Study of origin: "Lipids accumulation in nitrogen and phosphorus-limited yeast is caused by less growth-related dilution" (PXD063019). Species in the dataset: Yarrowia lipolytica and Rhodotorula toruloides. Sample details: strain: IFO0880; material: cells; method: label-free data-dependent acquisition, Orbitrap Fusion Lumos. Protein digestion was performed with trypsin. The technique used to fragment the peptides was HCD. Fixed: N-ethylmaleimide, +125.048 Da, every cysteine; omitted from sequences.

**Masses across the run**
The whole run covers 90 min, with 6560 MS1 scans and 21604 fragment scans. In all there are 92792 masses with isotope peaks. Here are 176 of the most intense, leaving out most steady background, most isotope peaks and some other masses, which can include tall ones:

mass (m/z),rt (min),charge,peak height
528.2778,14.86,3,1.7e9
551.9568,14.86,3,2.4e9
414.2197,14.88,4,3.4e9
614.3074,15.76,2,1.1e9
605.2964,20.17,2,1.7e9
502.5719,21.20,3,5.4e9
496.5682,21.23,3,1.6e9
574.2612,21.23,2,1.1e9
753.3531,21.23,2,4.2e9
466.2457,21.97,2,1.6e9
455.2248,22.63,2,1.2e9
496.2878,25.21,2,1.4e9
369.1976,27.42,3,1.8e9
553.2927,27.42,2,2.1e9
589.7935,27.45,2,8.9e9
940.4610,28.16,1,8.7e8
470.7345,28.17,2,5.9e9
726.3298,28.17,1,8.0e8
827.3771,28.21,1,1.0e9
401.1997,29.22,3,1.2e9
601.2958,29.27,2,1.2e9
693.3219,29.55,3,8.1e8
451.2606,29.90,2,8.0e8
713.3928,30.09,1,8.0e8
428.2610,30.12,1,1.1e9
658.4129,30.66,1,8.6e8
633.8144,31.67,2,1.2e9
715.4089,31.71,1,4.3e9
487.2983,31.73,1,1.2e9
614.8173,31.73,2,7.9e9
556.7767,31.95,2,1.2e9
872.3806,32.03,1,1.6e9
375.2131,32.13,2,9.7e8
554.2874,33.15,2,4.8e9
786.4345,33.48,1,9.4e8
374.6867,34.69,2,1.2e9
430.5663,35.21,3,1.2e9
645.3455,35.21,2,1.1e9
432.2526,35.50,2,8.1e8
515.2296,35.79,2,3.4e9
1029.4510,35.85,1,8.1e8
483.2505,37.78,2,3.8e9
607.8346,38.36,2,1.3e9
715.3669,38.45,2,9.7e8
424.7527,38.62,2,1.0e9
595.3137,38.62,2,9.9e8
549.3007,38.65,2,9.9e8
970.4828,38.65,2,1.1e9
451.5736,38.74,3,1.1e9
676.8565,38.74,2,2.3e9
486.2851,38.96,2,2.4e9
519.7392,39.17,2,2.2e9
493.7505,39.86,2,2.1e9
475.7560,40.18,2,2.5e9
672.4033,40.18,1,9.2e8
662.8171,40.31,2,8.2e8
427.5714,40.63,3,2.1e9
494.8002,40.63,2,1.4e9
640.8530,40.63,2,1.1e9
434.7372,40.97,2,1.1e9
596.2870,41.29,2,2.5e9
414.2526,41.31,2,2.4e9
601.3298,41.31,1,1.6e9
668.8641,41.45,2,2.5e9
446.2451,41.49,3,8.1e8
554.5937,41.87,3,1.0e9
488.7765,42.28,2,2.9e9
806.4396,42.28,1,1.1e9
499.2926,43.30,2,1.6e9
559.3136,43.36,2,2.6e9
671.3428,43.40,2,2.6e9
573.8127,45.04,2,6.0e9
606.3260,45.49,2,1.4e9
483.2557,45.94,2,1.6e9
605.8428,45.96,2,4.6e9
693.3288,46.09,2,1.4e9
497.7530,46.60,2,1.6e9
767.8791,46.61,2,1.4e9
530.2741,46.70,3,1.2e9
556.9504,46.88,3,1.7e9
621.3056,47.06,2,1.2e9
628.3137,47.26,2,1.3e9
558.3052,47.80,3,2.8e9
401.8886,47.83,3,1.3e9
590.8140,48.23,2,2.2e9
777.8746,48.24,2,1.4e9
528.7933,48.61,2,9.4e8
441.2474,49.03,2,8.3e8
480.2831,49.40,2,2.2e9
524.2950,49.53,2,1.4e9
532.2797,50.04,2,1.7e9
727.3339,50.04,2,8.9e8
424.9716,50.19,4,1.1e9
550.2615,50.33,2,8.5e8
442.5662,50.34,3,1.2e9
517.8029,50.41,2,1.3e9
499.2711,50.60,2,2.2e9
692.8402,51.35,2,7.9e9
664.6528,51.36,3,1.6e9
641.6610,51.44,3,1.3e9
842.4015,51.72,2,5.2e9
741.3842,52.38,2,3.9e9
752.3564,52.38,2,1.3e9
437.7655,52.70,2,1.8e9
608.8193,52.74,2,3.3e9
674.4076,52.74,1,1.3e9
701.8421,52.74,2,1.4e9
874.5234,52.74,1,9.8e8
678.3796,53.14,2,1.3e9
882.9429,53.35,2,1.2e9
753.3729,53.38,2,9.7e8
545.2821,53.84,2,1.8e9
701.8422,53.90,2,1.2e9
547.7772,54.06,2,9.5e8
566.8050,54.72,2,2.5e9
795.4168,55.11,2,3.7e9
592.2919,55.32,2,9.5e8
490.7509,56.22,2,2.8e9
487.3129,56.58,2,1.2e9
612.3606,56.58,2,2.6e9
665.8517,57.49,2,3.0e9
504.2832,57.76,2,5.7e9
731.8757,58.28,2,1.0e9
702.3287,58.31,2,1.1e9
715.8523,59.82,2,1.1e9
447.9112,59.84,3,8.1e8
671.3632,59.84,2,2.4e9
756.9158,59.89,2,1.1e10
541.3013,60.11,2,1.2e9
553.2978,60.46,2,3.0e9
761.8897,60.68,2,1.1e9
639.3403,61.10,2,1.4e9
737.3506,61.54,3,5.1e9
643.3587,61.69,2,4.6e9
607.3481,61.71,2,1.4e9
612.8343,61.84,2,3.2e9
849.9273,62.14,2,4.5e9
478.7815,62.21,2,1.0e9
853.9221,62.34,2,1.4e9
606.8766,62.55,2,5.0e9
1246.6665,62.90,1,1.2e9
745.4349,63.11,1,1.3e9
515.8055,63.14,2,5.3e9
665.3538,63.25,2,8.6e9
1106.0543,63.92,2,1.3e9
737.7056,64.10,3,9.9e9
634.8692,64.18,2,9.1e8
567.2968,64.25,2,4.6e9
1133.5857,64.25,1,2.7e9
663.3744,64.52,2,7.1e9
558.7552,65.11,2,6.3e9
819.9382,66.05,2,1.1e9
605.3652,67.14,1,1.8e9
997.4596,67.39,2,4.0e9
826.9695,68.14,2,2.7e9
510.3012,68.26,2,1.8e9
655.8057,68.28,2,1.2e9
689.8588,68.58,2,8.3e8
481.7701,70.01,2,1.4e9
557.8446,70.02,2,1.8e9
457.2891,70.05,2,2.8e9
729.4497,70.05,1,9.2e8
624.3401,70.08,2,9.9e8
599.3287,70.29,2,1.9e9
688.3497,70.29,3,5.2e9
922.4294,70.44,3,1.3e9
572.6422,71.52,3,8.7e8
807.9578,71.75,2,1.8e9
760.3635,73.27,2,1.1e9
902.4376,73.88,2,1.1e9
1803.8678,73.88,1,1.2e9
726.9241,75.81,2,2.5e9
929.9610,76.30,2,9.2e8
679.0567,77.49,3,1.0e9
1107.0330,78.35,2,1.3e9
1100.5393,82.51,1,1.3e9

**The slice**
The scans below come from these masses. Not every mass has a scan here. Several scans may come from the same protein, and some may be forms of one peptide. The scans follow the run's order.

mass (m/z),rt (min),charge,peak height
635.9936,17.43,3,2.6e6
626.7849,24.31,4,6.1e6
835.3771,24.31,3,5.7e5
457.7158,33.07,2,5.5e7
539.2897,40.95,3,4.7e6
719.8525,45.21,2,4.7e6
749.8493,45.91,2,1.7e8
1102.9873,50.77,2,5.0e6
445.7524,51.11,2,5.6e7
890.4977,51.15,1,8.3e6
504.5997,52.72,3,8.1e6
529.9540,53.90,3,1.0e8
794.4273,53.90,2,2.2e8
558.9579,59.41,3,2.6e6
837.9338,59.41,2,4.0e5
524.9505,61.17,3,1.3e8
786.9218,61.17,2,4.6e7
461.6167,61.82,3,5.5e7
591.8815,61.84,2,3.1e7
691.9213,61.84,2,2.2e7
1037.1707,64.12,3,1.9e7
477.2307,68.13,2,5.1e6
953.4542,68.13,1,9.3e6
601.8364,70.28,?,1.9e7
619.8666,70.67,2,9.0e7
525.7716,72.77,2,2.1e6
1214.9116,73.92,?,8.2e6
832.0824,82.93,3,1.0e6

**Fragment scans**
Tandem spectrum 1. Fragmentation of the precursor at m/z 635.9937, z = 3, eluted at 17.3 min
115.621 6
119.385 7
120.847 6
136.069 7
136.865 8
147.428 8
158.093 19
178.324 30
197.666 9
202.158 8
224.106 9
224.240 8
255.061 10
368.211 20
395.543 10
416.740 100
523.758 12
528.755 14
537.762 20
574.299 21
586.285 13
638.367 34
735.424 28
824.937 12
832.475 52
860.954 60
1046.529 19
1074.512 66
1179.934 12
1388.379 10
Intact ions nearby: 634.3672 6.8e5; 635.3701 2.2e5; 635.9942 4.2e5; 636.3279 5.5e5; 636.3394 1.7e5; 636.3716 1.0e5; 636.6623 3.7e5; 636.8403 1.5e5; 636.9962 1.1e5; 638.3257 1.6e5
Assignment: NAPPRHENSAPPPAPPTR
Confidence: 60%
Peak labels: 158.093 = a2; 368.211 = y7^2+; 416.740 = y8^2+; 528.755 = b10-18^2+; 537.762 = b10^2+; 586.285 = b11^2+; 638.367 = y6; 735.424 = y7; 832.475 = y8; 860.954 = y16^2+; 1074.512 = b10

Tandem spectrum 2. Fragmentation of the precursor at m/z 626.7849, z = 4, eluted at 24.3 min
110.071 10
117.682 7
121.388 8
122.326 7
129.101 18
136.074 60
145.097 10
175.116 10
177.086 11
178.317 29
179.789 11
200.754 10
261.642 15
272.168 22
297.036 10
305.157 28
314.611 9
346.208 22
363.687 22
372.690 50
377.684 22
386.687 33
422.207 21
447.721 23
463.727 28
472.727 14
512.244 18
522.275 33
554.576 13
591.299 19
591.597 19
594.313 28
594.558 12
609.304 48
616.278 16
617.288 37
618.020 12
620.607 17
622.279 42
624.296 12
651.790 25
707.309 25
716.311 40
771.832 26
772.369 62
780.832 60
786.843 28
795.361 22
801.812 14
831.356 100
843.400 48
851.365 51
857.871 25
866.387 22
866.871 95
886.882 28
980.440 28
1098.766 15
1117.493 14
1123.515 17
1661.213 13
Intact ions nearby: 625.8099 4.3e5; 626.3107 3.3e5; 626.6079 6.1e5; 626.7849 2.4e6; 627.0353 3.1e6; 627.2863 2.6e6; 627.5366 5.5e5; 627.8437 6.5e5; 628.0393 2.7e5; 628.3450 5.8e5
Assignment: RHLDSYATEEANHNAGNYDAQK
Confidence: 99%
Peak labels: 110.071 = Imm-H; 129.101 = y1-18; 136.074 = Imm-Y; 261.642 = b4^2+; 305.157 = b5^2+; 346.208 = y3; 377.684 = b6-18^2+; 386.687 = b6^2+; 422.207 = b7^2+; 463.727 = b8-18^2+; 472.727 = b8^2+; 522.275 = b4; 554.576 = y15^3+; 591.299 = b5-18; 609.304 = b5; 616.278 = y11^2+; 622.279 = prec-18^4+; 624.296 = y5; 651.790 = y12^2+; 707.309 = y13-18^2+; 716.311 = y13^2+; 771.832 = y14-18^2+; 772.369 = b6; 780.832 = y14^2+; 795.361 = y7; 831.356 = y15^2+; 843.400 = b7; 857.871 = y16-18^2+; 866.387 = y8; 866.871 = y16^2+; 980.440 = y9; 1117.493 = y10

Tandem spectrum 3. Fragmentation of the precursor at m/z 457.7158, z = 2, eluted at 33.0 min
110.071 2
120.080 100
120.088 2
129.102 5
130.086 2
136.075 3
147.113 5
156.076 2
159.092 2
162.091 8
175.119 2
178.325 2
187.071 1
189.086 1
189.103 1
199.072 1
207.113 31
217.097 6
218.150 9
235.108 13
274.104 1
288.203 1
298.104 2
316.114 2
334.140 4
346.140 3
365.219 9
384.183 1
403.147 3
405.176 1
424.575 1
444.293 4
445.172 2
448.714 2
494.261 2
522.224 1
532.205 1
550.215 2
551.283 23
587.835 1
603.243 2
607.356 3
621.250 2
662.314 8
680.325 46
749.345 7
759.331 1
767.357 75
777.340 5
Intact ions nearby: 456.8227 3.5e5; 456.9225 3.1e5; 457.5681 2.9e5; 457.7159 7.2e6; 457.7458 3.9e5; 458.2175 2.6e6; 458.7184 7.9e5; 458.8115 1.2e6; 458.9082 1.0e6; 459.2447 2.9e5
Assignment: FSEGEFAK
Confidence: 99%
Peak labels: 120.080 = Imm-F; 129.102 = y1-18; 130.086 = y1-17; 147.113 = y1; 187.071 = int EG; 207.113 = a2; 217.097 = b2-18; 218.150 = y2; 235.108 = b2; 274.104 = int SEG; 298.104 = int EGE-18; 316.114 = int EGE; 334.140 = int GEF; 346.140 = b3-18; 365.219 = y3; 384.183 = y7^2+; 403.147 = int SEGE; 405.176 = int GEFA; 448.714 = prec-18^2+; 494.261 = y4; 532.205 = b5-18; 550.215 = b5; 551.283 = y5; 662.314 = y6-18; 680.325 = y6; 749.345 = y7-18; 767.357 = y7

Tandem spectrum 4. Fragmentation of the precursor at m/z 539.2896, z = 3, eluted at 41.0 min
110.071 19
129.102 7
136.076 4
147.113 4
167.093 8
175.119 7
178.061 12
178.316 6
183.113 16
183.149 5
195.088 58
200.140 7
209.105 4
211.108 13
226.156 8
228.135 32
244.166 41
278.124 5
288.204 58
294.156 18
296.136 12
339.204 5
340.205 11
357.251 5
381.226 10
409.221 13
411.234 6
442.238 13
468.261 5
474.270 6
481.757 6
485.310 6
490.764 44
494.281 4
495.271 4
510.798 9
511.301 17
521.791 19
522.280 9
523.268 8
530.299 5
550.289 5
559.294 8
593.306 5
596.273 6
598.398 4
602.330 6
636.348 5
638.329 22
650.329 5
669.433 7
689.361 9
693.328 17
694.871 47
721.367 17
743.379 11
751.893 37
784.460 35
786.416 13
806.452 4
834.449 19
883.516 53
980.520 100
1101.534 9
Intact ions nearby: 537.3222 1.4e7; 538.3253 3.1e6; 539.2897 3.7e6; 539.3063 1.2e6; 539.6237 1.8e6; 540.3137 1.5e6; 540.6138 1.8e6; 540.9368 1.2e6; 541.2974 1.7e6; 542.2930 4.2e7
Assignment: LNLSAHPPPSQADIR
Confidence: 99%
Peak labels: 110.071 = Imm-H; 175.119 = y1; 200.140 = a2; 209.105 = int AH; 211.108 = b2-17; 228.135 = b2; 278.124 = int SAH-18; 288.204 = y2; 296.136 = int SAH; 409.221 = int LSAH; 442.238 = y8^2+; 474.270 = y4; 481.757 = y9-18^2+; 490.764 = y9^2+; 550.289 = y10-18^2+; 559.294 = y10^2+; 596.273 = int PPSQAD; 602.330 = y5; 636.348 = b6; 638.329 = y12^2+; 689.361 = y6; 694.871 = y13^2+; 743.379 = y14-17^2+; 751.893 = y14^2+; 786.416 = y7; 980.520 = y9

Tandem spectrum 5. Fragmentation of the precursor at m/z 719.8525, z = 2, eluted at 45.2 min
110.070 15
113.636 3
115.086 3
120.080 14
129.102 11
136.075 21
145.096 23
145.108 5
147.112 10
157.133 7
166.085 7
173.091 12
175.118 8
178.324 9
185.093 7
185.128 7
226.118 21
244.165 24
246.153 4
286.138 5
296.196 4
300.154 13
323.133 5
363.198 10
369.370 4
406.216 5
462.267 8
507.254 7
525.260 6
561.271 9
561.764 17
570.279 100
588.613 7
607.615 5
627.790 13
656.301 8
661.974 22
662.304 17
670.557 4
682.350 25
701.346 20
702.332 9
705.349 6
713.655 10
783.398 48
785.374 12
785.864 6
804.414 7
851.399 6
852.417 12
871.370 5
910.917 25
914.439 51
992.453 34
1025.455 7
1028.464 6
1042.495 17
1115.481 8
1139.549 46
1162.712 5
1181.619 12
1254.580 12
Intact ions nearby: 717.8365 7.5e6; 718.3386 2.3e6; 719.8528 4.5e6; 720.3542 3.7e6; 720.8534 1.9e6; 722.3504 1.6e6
Assignment: LADPQMTGYVSTR
Confidence: 99%
Peak labels: 136.075 = Imm-Y; 157.133 = a2; 175.118 = y1; 185.128 = b2; 226.118 = int PQ; 300.154 = b3; 363.198 = y3; 462.267 = y4; 507.254 = b5-18; 525.260 = b5; 561.271 = y10-18^2+; 561.764 = y10-17^2+; 570.279 = y10^2+; 627.790 = y11^2+; 656.301 = b6; 682.350 = y6; 783.398 = y7; 914.439 = y8; 1042.495 = y9; 1139.549 = y10; 1254.580 = y11

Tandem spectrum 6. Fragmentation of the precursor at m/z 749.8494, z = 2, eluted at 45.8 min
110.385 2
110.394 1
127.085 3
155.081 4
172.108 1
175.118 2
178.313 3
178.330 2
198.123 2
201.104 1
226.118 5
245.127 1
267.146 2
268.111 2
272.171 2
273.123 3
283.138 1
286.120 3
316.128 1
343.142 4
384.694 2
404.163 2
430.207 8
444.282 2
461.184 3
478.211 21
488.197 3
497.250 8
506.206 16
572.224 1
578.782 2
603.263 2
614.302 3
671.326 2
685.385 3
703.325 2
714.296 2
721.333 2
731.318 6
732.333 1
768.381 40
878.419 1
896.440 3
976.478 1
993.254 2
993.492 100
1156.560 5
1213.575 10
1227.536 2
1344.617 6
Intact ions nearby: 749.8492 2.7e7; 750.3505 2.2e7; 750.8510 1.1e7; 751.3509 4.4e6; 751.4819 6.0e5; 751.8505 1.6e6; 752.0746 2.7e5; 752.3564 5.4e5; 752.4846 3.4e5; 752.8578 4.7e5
Assignment: unidentified

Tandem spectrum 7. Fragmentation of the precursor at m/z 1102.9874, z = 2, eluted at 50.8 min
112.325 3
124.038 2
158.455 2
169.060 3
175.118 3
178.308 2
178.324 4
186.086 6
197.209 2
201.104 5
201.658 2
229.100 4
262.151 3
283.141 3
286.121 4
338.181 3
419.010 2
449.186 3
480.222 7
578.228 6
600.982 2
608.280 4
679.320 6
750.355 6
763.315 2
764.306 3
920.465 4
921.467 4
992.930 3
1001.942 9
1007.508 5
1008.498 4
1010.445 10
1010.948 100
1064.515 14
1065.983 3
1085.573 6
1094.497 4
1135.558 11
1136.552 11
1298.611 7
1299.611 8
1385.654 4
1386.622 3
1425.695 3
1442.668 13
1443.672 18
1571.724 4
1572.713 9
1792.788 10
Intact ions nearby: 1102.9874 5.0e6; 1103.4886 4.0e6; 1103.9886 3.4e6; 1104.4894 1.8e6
Assignment: GQPMGYEGSYAGSGLAAQSMSR
Confidence: 99%
Peak labels: 169.060 = b2-17; 175.118 = y1; 186.086 = b2; 262.151 = y2; 283.141 = b3; 286.121 = int PMG; 449.186 = int PMGY; 480.222 = y4; 578.228 = int PMGYE; 608.280 = y5; 679.320 = y6; 750.355 = y7; 763.315 = b7; 920.465 = y9; 921.467 = y9 isotope; 1001.942 = y20-17^2+; 1007.508 = y10; 1010.445 = y20^2+; 1064.515 = y11; 1065.983 = y21-17^2+; 1094.497 = prec-17^2+; 1135.558 = y12; 1136.552 = y12 isotope; 1298.611 = y13; 1299.611 = y13 isotope; 1385.654 = y14; 1442.668 = y15; 1443.672 = y15 isotope; 1571.724 = y16

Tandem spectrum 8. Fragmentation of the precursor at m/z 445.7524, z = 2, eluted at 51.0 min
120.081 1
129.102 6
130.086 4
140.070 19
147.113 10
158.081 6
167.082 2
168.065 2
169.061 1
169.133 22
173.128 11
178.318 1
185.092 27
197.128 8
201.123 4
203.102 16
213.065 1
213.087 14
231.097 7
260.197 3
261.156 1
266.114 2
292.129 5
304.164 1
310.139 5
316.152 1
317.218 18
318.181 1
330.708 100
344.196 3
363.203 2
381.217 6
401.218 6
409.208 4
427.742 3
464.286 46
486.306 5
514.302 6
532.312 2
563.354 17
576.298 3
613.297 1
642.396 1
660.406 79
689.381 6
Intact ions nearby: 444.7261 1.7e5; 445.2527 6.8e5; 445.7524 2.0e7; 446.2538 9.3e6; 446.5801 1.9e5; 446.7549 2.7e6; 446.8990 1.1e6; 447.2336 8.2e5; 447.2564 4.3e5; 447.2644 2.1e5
Assignment: ETPVFGLK
Confidence: 98%
Peak labels: 120.081 = Imm-F; 129.102 = y1-18; 130.086 = y1-17; 147.113 = y1; 169.133 = int PV-28; 197.128 = int PV; 203.102 = a2; 213.087 = b2-18; 231.097 = b2; 260.197 = y2; 304.164 = int VFG; 310.139 = b3-18; 317.218 = y3; 318.181 = int FGL; 330.708 = y6^2+; 344.196 = int PVF; 401.218 = int PVFG; 409.208 = b4-18; 464.286 = y4; 514.302 = int PVFGL; 563.354 = y5; 613.297 = b6-18; 660.406 = y6

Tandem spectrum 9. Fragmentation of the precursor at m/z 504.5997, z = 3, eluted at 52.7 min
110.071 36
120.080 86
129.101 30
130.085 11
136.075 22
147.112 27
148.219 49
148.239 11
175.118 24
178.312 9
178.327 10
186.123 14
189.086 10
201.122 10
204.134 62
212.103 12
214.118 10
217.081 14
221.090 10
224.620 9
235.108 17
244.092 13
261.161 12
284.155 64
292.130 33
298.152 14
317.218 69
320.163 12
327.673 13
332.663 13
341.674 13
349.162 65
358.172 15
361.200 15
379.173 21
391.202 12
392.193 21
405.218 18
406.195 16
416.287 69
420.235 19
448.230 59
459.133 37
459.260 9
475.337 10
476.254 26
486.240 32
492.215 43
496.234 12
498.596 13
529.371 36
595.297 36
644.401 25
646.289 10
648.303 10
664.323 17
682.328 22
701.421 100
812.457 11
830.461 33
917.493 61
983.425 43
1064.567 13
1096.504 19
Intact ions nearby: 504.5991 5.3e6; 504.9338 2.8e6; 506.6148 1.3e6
Assignment: PNHVFSEGDIVLGK
Confidence: 99%
Peak labels: 110.071 = Imm-H; 120.080 = Imm-F; 129.101 = y1-18; 130.085 = y1-17; 147.112 = y1; 186.123 = y2-18; 189.086 = int SE-28; 204.134 = y2; 212.103 = b2; 217.081 = int SE; 224.620 = b4^2+; 235.108 = int FS; 298.152 = b5^2+; 317.218 = y3; 332.663 = b6-18^2+; 341.674 = b6^2+; 349.162 = b3; 406.195 = b7^2+; 416.287 = y4; 420.235 = a4; 448.230 = b4; 459.260 = y9^2+; 492.215 = b9^2+; 498.596 = prec-18^3+; 529.371 = y5; 595.297 = b5; 644.401 = y6; 664.323 = b6-18; 682.328 = b6; 701.421 = y7; 812.457 = y8-18; 830.461 = y8; 917.493 = y9; 983.425 = b9; 1064.567 = y10; 1096.504 = b10

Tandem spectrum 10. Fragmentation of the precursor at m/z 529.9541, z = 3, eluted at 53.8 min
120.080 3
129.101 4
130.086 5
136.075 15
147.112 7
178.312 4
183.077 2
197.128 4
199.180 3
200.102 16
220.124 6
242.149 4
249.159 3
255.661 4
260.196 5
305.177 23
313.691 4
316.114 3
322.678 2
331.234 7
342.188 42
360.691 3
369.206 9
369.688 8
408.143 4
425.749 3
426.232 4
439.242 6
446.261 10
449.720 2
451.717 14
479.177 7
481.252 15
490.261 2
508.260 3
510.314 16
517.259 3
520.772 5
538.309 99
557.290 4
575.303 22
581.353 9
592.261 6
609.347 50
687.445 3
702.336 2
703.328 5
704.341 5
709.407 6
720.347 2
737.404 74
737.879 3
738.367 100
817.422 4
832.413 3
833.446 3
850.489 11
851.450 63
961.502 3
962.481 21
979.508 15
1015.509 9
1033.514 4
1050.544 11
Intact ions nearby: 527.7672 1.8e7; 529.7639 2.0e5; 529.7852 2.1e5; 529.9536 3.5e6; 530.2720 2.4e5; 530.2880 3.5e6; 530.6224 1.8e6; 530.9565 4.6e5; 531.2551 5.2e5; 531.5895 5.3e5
Assignment: RNAPVAQLYEDAIK
Confidence: 99%
Peak labels: 129.101 = y1-18; 130.086 = y1-17; 136.075 = Imm-Y; 147.112 = y1; 197.128 = int PV; 200.102 = int AQ; 220.124 = b4^2+; 242.149 = int QL; 260.196 = y2; 305.177 = b6^2+; 316.114 = int EDA; 331.234 = y3; 342.188 = b3; 360.691 = b7-17^2+; 369.206 = b7^2+; 369.688 = y6^2+; 408.143 = int YED; 425.749 = b8^2+; 426.232 = y7^2+; 439.242 = b4; 446.261 = y4; 479.177 = int YEDA; 481.252 = y8-18^2+; 490.261 = y8^2+; 510.314 = a5; 517.259 = y9-17^2+; 538.309 = b5; 557.290 = y5-18; 575.303 = y5; 581.353 = a6; 609.347 = b6; 709.407 = a7; 737.404 = b7; 738.367 = y6; 850.489 = b8; 851.450 = y7; 961.502 = y8-18; 962.481 = y8-17; 979.508 = y8; 1033.514 = y9-17; 1050.544 = y9

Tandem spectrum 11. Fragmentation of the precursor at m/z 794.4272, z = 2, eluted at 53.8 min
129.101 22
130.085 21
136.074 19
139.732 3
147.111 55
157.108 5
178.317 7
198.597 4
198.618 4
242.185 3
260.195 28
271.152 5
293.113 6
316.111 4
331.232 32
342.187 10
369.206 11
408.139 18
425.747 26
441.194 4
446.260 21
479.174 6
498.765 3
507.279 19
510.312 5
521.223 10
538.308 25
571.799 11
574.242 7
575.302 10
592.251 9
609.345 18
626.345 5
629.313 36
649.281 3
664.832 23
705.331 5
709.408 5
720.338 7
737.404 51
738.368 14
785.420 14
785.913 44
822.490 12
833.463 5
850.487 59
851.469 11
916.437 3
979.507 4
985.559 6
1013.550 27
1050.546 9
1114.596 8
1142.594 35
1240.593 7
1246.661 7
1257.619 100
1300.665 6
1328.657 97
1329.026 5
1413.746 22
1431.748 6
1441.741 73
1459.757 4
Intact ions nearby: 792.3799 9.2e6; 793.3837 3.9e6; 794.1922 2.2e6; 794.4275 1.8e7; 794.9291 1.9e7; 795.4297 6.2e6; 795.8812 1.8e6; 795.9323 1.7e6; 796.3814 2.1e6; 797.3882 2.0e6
Same neutral mass as scan 10, at another charge and at about the same time. Recurring here: that scan's y1, y2, y3, y4, y5, y6, y8 and y9.
Assignment: RNAPVAQLYEDAIK
Confidence: 99%
Peak labels: 129.101 = y1-18; 130.085 = y1-17; 136.074 = Imm-Y; 147.111 = y1; 242.185 = y2-18; 260.195 = y2; 271.152 = b2; 293.113 = int YE; 316.111 = int EDA; 331.232 = y3; 342.187 = b3; 369.206 = b7^2+; 408.139 = int YED; 425.747 = b8^2+; 446.260 = y4; 479.174 = int YEDA; 498.765 = b9-17^2+; 507.279 = b9^2+; 510.312 = a5; 521.223 = int LYED; 538.308 = b5; 571.799 = b10^2+; 575.302 = y5; 609.345 = b6; 629.313 = b11^2+; 664.832 = b12^2+; 709.408 = a7; 737.404 = b7; 738.368 = y6; 785.420 = prec-18^2+; 785.913 = prec-17^2+; 822.490 = a8; 833.463 = b8-17; 850.487 = b8; 979.507 = y8; 985.559 = a9; 1013.550 = b9; 1050.546 = y9; 1114.596 = a10; 1142.594 = b10; 1240.593 = b11-17; 1246.661 = y11; 1257.619 = b11; 1300.665 = y12-17; 1328.657 = b12; 1413.746 = y13-18; 1431.748 = y13; 1441.741 = b13

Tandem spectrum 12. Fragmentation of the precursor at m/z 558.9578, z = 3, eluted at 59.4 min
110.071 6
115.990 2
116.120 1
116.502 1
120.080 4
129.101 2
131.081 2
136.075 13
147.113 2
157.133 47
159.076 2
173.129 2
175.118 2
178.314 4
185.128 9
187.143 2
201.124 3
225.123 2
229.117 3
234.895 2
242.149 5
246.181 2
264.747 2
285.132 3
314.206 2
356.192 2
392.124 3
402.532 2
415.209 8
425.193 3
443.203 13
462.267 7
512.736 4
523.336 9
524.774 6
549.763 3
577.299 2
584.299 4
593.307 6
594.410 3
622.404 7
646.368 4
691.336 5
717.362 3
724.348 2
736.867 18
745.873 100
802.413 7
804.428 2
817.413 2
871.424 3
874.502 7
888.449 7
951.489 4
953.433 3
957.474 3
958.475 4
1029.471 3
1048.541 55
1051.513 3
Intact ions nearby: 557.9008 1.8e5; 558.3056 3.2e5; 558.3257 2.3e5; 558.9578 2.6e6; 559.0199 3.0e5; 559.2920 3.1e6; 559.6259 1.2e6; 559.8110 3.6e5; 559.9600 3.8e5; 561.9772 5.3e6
Assignment: AIGTFHPFINDTSVR
Confidence: 99%
Peak labels: 110.071 = Imm-H; 120.080 = Imm-F; 131.081 = int GT-28; 157.133 = a2; 159.076 = int GT; 175.118 = y1; 185.128 = b2; 242.149 = b3; 285.132 = int FH; 443.203 = int GTFH; 462.267 = y4; 524.774 = y9^2+; 577.299 = y5; 584.299 = y10-18^2+; 593.307 = y10^2+; 691.336 = y6; 717.362 = y12^2+; 736.867 = y13-18^2+; 745.873 = y13^2+; 802.413 = y14^2+; 804.428 = y7; 951.489 = y8; 1048.541 = y9

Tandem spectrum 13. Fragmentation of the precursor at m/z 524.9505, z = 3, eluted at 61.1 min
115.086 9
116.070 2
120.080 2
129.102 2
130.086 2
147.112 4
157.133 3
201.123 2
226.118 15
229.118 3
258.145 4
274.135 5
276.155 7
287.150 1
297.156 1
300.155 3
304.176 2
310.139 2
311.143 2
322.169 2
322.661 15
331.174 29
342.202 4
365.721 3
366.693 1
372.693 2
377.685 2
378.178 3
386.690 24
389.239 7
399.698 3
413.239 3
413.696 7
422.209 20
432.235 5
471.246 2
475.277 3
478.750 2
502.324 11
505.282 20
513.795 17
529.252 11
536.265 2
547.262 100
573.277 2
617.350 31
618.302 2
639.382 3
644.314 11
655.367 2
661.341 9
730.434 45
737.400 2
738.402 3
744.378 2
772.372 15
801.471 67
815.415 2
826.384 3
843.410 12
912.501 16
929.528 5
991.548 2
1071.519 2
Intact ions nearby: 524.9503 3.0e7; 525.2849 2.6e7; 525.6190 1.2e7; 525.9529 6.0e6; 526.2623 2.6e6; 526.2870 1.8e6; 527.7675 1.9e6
Assignment: FRGADPQALDLLEK
Confidence: 99%
Peak labels: 120.080 = Imm-F; 129.102 = y1-18; 130.086 = y1-17; 147.112 = y1; 201.123 = int LD-28; 226.118 = int PQ; 229.118 = int LD; 258.145 = y2-18; 274.135 = b5^2+; 276.155 = y2; 287.150 = b2-17; 297.156 = int PQA; 300.155 = int ALD; 304.176 = b2; 322.661 = b6^2+; 342.202 = int LDL; 365.721 = y6^2+; 377.685 = b7-18^2+; 378.178 = b7-17^2+; 386.690 = b7^2+; 389.239 = y3; 413.239 = int ALDL; 413.696 = b8-17^2+; 422.209 = b8^2+; 432.235 = b4; 471.246 = int DLLE; 478.750 = b9^2+; 502.324 = y4; 505.282 = y9-17^2+; 513.795 = y9^2+; 529.252 = b5-18; 536.265 = b10^2+; 547.262 = b5; 617.350 = y5; 644.314 = b6; 730.434 = y6; 744.378 = a7; 772.372 = b7; 801.471 = y7; 815.415 = a8; 826.384 = b8-17; 843.410 = b8; 912.501 = y8-17; 929.528 = y8; 1071.519 = b10

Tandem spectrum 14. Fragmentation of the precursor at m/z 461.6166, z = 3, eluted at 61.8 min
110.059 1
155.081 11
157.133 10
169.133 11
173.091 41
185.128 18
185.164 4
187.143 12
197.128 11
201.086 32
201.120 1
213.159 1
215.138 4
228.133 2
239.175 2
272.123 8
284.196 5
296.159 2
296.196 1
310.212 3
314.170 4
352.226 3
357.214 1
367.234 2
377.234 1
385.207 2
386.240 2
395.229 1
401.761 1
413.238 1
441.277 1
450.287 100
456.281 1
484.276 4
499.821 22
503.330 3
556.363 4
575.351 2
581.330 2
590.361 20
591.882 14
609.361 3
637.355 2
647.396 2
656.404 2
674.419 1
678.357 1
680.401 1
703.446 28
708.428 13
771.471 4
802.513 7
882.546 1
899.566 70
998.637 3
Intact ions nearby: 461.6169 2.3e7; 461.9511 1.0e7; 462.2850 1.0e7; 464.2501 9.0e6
Assignment: AEALVPVISSLRK
Confidence: 99%
Peak labels: 157.133 = int AL-28; 169.133 = int VP-28; 173.091 = a2; 185.128 = int AL; 185.164 = int LV-28; 197.128 = int VP; 201.086 = b2; 213.159 = int LV; 272.123 = b3; 284.196 = int ALV; 296.159 = int EAL-18; 296.196 = int VPV; 310.212 = int LVP; 314.170 = int EAL; 352.226 = y6^2+; 357.214 = a4; 385.207 = b4; 401.761 = y7^2+; 413.238 = int EALV; 441.277 = y8-18^2+; 450.287 = y8^2+; 456.281 = a5; 484.276 = b5; 499.821 = y9^2+; 503.330 = y4; 556.363 = y10^2+; 581.330 = b6; 590.361 = y5; 591.882 = y11^2+; 647.396 = y12-18^2+; 656.404 = y12^2+; 680.401 = b7; 703.446 = y6; 802.513 = y7; 882.546 = y8-17; 899.566 = y8; 998.637 = y9

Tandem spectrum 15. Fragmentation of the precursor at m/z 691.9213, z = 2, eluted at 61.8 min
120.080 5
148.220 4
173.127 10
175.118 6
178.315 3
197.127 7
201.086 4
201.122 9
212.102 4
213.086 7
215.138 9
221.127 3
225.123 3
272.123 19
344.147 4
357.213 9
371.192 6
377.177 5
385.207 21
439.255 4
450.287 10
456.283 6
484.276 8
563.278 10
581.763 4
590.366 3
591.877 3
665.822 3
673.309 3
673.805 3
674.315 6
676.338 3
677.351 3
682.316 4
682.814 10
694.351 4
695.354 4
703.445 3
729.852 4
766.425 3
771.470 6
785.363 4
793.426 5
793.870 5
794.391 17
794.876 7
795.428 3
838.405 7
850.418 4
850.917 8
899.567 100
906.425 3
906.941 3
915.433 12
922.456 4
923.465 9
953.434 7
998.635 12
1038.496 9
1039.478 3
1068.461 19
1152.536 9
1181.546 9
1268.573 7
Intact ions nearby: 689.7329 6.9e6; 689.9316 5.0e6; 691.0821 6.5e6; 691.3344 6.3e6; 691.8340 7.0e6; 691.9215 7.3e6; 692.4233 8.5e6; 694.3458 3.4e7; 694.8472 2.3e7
Same neutral mass as scan 14, in a different charge state and at about the same time. The peaks in common include that scan's b4, b5, y5, y6, y8, y8^2+, y9 and y11^2+.
Assignment: AEALVPVISSLRK
Confidence: 99%
Peak labels: 201.086 = b2; 272.123 = b3; 357.213 = a4; 385.207 = b4; 450.287 = y8^2+; 456.283 = a5; 484.276 = b5; 590.366 = y5; 591.877 = y11^2+; 703.445 = y6; 899.567 = y8; 998.635 = y9

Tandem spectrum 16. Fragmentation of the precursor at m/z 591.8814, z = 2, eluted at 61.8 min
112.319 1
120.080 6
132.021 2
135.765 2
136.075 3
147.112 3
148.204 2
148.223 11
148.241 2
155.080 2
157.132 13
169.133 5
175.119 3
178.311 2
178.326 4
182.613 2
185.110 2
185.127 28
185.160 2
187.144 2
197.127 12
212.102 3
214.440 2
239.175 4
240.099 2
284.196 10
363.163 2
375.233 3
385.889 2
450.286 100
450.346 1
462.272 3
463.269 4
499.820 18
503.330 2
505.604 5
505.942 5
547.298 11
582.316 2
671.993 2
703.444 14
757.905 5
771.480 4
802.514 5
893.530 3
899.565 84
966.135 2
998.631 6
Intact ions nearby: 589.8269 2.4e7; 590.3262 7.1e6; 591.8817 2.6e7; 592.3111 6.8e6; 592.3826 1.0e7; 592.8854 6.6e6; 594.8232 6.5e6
Relative to scan 14, the neutral mass is about 200.08 Da lighter. The two peak together, so the shorter may have broken off the longer in the ion source. Recurring here: scan 14's y4, y6, y7, y8, y8^2+, y9 and y9^2+. Moved by the same mass: that scan's b4 to 185.127 (b2 here), b5 to 284.196 (b3 here).
Assignment: ALVPVISSLRK
Confidence: 99%
Peak labels: 147.112 = y1; 157.132 = a2; 169.133 = int VP-28; 185.127 = b2; 197.127 = int VP; 284.196 = b3; 450.286 = y8^2+; 499.820 = y9^2+; 503.330 = y4; 703.444 = y6; 802.514 = y7; 899.565 = y8; 998.631 = y9

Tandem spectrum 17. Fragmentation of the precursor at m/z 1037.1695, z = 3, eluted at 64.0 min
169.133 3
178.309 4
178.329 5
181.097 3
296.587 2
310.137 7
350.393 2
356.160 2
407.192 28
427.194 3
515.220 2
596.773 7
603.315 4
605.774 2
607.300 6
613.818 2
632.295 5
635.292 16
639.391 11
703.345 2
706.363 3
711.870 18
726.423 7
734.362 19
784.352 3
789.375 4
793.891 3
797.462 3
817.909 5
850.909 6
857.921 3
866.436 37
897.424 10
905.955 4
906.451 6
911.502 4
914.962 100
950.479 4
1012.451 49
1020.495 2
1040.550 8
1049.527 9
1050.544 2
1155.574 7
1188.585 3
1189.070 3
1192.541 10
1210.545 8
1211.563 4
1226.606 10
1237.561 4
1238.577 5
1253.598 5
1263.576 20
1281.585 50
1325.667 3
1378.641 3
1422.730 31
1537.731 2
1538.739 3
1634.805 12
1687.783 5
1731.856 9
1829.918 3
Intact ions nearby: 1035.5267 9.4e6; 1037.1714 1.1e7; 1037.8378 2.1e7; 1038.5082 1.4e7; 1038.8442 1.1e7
Assignment: [Gln->pyro-Glu]-QFPAAHVYDPTAPPPDPVADENASPAARPK
Confidence: 99%
Peak labels: 310.137 = int PPD; 356.160 = b3; 407.192 = int PPPD; 427.194 = b4; 515.220 = int HVYD; 596.773 = b11-18^2+; 603.315 = int PPPDPV; 605.774 = b11^2+; 607.300 = a6; 632.295 = b12-18^2+; 635.292 = b6; 639.391 = y6; 706.363 = a7; 711.870 = y14^2+; 726.423 = y7; 734.362 = b7; 797.462 = y8; 817.909 = y16^2+; 857.921 = y17-17^2+; 866.436 = y17^2+; 897.424 = b8; 905.955 = y18-18^2+; 906.451 = y18-17^2+; 911.502 = y9; 914.962 = y18^2+; 950.479 = y19^2+; 1012.451 = b9; 1040.550 = y10; 1049.527 = y21^2+; 1155.574 = y11; 1188.585 = y23^2+; 1192.541 = b23^2+; 1210.545 = b11; 1226.606 = y12; 1253.598 = a12; 1263.576 = b12-18; 1281.585 = b12; 1325.667 = y13; 1378.641 = b13; 1422.730 = y14; 1634.805 = y16; 1687.783 = b16; 1731.856 = y17

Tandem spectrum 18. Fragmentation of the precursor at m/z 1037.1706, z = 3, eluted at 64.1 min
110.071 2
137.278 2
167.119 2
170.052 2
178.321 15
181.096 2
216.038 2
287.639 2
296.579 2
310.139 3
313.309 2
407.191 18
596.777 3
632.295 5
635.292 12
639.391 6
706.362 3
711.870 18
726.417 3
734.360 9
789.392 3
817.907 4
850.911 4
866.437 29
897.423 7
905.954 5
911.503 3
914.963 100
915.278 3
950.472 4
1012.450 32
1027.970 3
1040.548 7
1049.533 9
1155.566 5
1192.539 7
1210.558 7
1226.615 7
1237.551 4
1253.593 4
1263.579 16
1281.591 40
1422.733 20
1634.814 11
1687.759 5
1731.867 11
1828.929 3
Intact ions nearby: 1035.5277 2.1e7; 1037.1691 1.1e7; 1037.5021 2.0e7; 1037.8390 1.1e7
The same precursor as scan 17 and at about the same time. The peaks in common include that scan's y14^2+, y16, y16^2+, y17, y17^2+, y18^2+, y19^2+ and y21^2+.
Assignment: [Gln->pyro-Glu]-QFPAAHVYDPTAPPPDPVADENASPAARPK
Confidence: 99%
Peak labels: 110.071 = Imm-H; 310.139 = int PPD; 407.191 = int PPPD; 596.777 = b11-18^2+; 632.295 = b12-18^2+; 635.292 = b6; 639.391 = y6; 706.362 = a7; 711.870 = y14^2+; 726.417 = y7; 734.360 = b7; 817.907 = y16^2+; 866.437 = y17^2+; 897.423 = b8; 905.954 = y18-18^2+; 911.503 = y9; 914.963 = y18^2+; 950.472 = y19^2+; 1012.450 = b9; 1040.548 = y10; 1049.533 = y21^2+; 1155.566 = y11; 1192.539 = b23^2+; 1210.558 = b11; 1226.615 = y12; 1253.593 = a12; 1263.579 = b12-18; 1281.591 = b12; 1422.733 = y14; 1634.814 = y16; 1687.759 = b16; 1731.867 = y17; 1828.929 = y18

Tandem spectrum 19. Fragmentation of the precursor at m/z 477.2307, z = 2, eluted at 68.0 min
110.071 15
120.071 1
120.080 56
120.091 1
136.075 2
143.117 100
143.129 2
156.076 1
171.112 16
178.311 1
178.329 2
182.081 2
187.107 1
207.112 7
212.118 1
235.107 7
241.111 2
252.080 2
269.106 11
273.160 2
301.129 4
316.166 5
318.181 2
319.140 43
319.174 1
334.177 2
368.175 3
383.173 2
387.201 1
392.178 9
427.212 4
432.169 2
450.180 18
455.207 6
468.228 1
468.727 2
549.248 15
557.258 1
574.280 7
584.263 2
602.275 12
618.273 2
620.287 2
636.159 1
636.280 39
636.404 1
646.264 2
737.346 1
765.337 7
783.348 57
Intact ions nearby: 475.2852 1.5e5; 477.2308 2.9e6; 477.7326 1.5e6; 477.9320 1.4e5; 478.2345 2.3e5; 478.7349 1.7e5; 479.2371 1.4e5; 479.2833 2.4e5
Assignment: GIFSVMHY
Confidence: 99%
Peak labels: 110.071 = Imm-H; 120.080 = Imm-F; 136.075 = Imm-Y; 143.117 = a2; 171.112 = b2; 182.081 = y1; 187.107 = int SV; 207.112 = int FS-28; 235.107 = int FS; 241.111 = int MH-28; 269.106 = int MH; 301.129 = y2-18; 316.166 = int FSV-18; 318.181 = b3; 319.140 = y2; 334.177 = int FSV; 368.175 = int VMH; 383.173 = y6-18^2+; 387.201 = b4-18; 392.178 = y6^2+; 432.169 = y3-18; 450.180 = y3; 455.207 = int SVMH; 468.228 = prec-18^2+; 549.248 = y4; 618.273 = y5-18; 636.280 = y5; 765.337 = y6-18; 783.348 = y6

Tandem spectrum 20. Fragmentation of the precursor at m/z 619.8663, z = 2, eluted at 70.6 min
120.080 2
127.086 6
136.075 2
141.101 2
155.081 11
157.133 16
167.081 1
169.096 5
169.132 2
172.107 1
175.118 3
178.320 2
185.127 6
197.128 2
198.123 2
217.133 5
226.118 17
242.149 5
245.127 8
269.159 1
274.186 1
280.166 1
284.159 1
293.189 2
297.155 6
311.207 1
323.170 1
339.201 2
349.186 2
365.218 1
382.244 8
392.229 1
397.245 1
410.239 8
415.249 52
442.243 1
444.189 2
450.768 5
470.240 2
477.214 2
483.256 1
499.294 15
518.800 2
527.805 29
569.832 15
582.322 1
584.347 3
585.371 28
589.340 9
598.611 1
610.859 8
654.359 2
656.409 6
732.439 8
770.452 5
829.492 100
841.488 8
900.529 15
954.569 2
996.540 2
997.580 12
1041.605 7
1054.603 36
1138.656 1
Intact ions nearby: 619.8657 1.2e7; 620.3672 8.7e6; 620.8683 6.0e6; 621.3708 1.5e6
Assignment: AIGPAPFPTIVR
Confidence: 99%
Peak labels: 120.080 = Imm-F; 127.086 = int GP-28; 141.101 = int PA-28; 155.081 = int GP; 157.133 = a2; 169.096 = int PA; 175.118 = y1; 185.127 = b2; 217.133 = int PF-28; 226.118 = int GPA; 242.149 = b3; 245.127 = int PF; 274.186 = y2; 311.207 = a4; 323.170 = int GPAP; 339.201 = b4; 382.244 = a5; 392.229 = b5-18; 410.239 = b5; 415.249 = y7^2+; 450.768 = y8^2+; 499.294 = y9^2+; 518.800 = y10-18^2+; 527.805 = y10^2+; 584.347 = y11^2+; 585.371 = y5; 610.859 = prec-18^2+; 654.359 = b7; 732.439 = y6; 829.492 = y7; 900.529 = y8; 997.580 = y9; 1054.603 = y10

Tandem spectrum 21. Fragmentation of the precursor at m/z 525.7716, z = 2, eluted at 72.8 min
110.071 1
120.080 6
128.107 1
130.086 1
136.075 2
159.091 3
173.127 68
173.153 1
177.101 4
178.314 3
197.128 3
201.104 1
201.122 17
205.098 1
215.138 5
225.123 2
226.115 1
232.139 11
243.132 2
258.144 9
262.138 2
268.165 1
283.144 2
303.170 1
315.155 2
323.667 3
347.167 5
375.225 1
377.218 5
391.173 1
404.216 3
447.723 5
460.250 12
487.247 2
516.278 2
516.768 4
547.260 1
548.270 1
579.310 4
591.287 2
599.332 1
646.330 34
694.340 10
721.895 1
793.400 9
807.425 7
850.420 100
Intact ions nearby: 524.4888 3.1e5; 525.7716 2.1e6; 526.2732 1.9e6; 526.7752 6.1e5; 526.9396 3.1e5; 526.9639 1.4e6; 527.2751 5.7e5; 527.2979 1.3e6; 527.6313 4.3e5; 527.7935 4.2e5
Assignment: SIGFWLDGR
Confidence: 99%
Peak labels: 120.080 = Imm-F; 159.091 = Imm-W; 173.127 = a2; 177.101 = int GF-28; 201.122 = b2; 205.098 = int GF; 232.139 = y2; 258.144 = b3; 315.155 = y5-17^2+; 323.667 = y5^2+; 347.167 = y3; 391.173 = int GFW; 460.250 = y4; 516.768 = prec-18^2+; 591.287 = b5; 646.330 = y5; 793.400 = y6; 850.420 = y7

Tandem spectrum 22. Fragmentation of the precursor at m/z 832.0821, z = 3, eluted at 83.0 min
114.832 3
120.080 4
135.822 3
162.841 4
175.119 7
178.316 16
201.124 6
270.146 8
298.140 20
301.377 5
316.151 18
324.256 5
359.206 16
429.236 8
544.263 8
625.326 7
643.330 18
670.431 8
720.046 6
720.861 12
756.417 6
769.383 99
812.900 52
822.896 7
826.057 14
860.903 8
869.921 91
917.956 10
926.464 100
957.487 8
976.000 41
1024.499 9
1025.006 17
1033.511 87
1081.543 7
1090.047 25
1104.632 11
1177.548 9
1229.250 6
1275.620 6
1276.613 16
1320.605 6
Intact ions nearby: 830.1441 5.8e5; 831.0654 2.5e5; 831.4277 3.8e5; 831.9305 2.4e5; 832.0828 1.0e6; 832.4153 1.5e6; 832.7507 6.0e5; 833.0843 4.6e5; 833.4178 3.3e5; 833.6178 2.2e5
Assignment: DSLIDVLNSPPPWSNGDATPSRR
Confidence: 90%
Peak labels: 175.119 = y1; 201.124 = int SL; 270.146 = int ATP; 298.140 = b3-18; 316.151 = b3; 429.236 = b4; 544.263 = b5; 625.326 = b6-18; 643.330 = b6; 720.861 = y13^2+; 756.417 = b7; 769.383 = y14^2+; 812.900 = y15^2+; 869.921 = y16^2+; 917.956 = y17-17^2+; 926.464 = y17^2+; 957.487 = b9; 976.000 = y18^2+; 1024.499 = y19-18^2+; 1025.006 = y19-17^2+; 1033.511 = y19^2+; 1081.543 = y20-17^2+; 1090.047 = y20^2+

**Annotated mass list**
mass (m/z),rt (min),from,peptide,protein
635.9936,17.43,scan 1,NAPPRHENSAPPPAPPTR (uncertain),"tRNA-splicing endonuclease subunit Sen54 N-terminal domain-containing protein (A0A0K3CIM4), if the peptide is right"
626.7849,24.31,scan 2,RHLDSYATEEANHNAGNYDAQK,Spindle assembly checkpoint component MAD1 (A0A0K3CC21)
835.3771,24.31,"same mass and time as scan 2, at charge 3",RHLDSYATEEANHNAGNYDAQK,Spindle assembly checkpoint component MAD1 (A0A0K3CC21)
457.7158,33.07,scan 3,FSEGEFAK,tRNA-splicing endonuclease subunit Sen54 N-terminal domain-containing protein (A0A0K3CIM4)
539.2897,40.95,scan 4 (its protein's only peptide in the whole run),LNLSAHPPPSQADIR,Diphthamide biosynthesis protein 4 (A0A2T0AEV1) (rests on one peptide)
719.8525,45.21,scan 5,LADPQMTGYVSTR,Mitogen-activated protein kinase (A0A061BG05)
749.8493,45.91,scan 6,unlabelled,-
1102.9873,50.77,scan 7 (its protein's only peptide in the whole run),GQPMGYEGSYAGSGLAAQSMSR,Vacuole protein (A0A2S9ZX23) (rests on one peptide)
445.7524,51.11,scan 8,ETPVFGLK,Phosphoenolpyruvate carboxykinase (ATP) (A0A2S9ZY59)
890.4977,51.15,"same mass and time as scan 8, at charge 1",ETPVFGLK,Phosphoenolpyruvate carboxykinase (ATP) (A0A2S9ZY59)
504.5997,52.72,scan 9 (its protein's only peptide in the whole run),PNHVFSEGDIVLGK,BY PROTMAP: gi|472586535|gb|EMS24054.1| PWWP domain contaning protein [Rhodosporidium toruloides NP11] gi|647397938|emb|CDR41385.1| RHTO0S06e01376g1_1 [Rhodosporidium toruloides] (A0A0K3C8S0) (rests on one peptide)
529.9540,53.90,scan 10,RNAPVAQLYEDAIK,Phosphoenolpyruvate carboxykinase (ATP) (A0A2S9ZY59)
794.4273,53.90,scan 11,RNAPVAQLYEDAIK,Phosphoenolpyruvate carboxykinase (ATP) (A0A2S9ZY59)
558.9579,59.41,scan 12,AIGTFHPFINDTSVR,Tryptophan synthase (A0A0K3C7V9)
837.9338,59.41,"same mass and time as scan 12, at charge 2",AIGTFHPFINDTSVR,Tryptophan synthase (A0A0K3C7V9)
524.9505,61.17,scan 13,FRGADPQALDLLEK,Mitogen-activated protein kinase (A0A061BG05)
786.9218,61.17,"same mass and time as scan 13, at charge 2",FRGADPQALDLLEK,Mitogen-activated protein kinase (A0A061BG05)
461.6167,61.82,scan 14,AEALVPVISSLRK,Condensin complex subunit 2 (A0A0K3CQ07)
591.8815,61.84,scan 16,ALVPVISSLRK,Condensin complex subunit 2 (A0A0K3CQ07)
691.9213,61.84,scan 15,AEALVPVISSLRK,Condensin complex subunit 2 (A0A0K3CQ07)
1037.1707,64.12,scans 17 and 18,[Gln->pyro-Glu]-QFPAAHVYDPTAPPPDPVADENASPAARPK,Condensin complex subunit 2 (A0A0K3CQ07)
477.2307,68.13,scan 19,GIFSVMHY,Phosphoenolpyruvate carboxykinase (ATP) (A0A2S9ZY59)
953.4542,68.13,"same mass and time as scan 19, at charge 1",GIFSVMHY,Phosphoenolpyruvate carboxykinase (ATP) (A0A2S9ZY59)
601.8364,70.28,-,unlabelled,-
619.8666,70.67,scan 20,AIGPAPFPTIVR,Tryptophan synthase (A0A0K3C7V9)
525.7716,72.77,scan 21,SIGFWLDGR,Spindle assembly checkpoint component MAD1 (A0A0K3CC21)
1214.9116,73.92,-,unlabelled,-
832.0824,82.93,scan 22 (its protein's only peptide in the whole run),DSLIDVLNSPPPWSNGDATPSRR,BY PROTMAP: gi|647403152|emb|CDR49310.1| RHTO0S25e00980g1_1 [Rhodosporidium toruloides] (A0A0K3CHP5) (rests on one peptide)

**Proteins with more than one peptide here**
- Scans 2 and 21: 2 peptides of Spindle assembly checkpoint component MAD1 (FGENESH: predicted gene_3.412, A0A0K3CC21). These scans cover residues 469-490 and 765-773 of its 802 residues.
- Scans 5 and 13: 2 peptides of Mitogen-activated protein kinase (AAT19DRAFT_10580, A0A061BG05). These scans cover residues 165-177 and 265-278 of its 357 residues.
- Scans 8, 10, 11 and 19: 3 peptides of Phosphoenolpyruvate carboxykinase (ATP) (AAT19DRAFT_10841, A0A2S9ZY59). These scans cover residues 152-165, 331-338 and 597-604 of its 662 residues.
- Scans 12 and 20: 2 peptides of Tryptophan synthase (FGENESH: predicted gene_1.799, A0A0K3C7V9). These scans cover residues 484-495 and 530-544 of its 704 residues.
- Scans 14, 15, 16, 17 and 18: 3 peptides of Condensin complex subunit 2 (FGENESH: predicted gene_15.215, A0A0K3CQ07). These scans cover residues 726-755 and 763-775 of its 844 residues.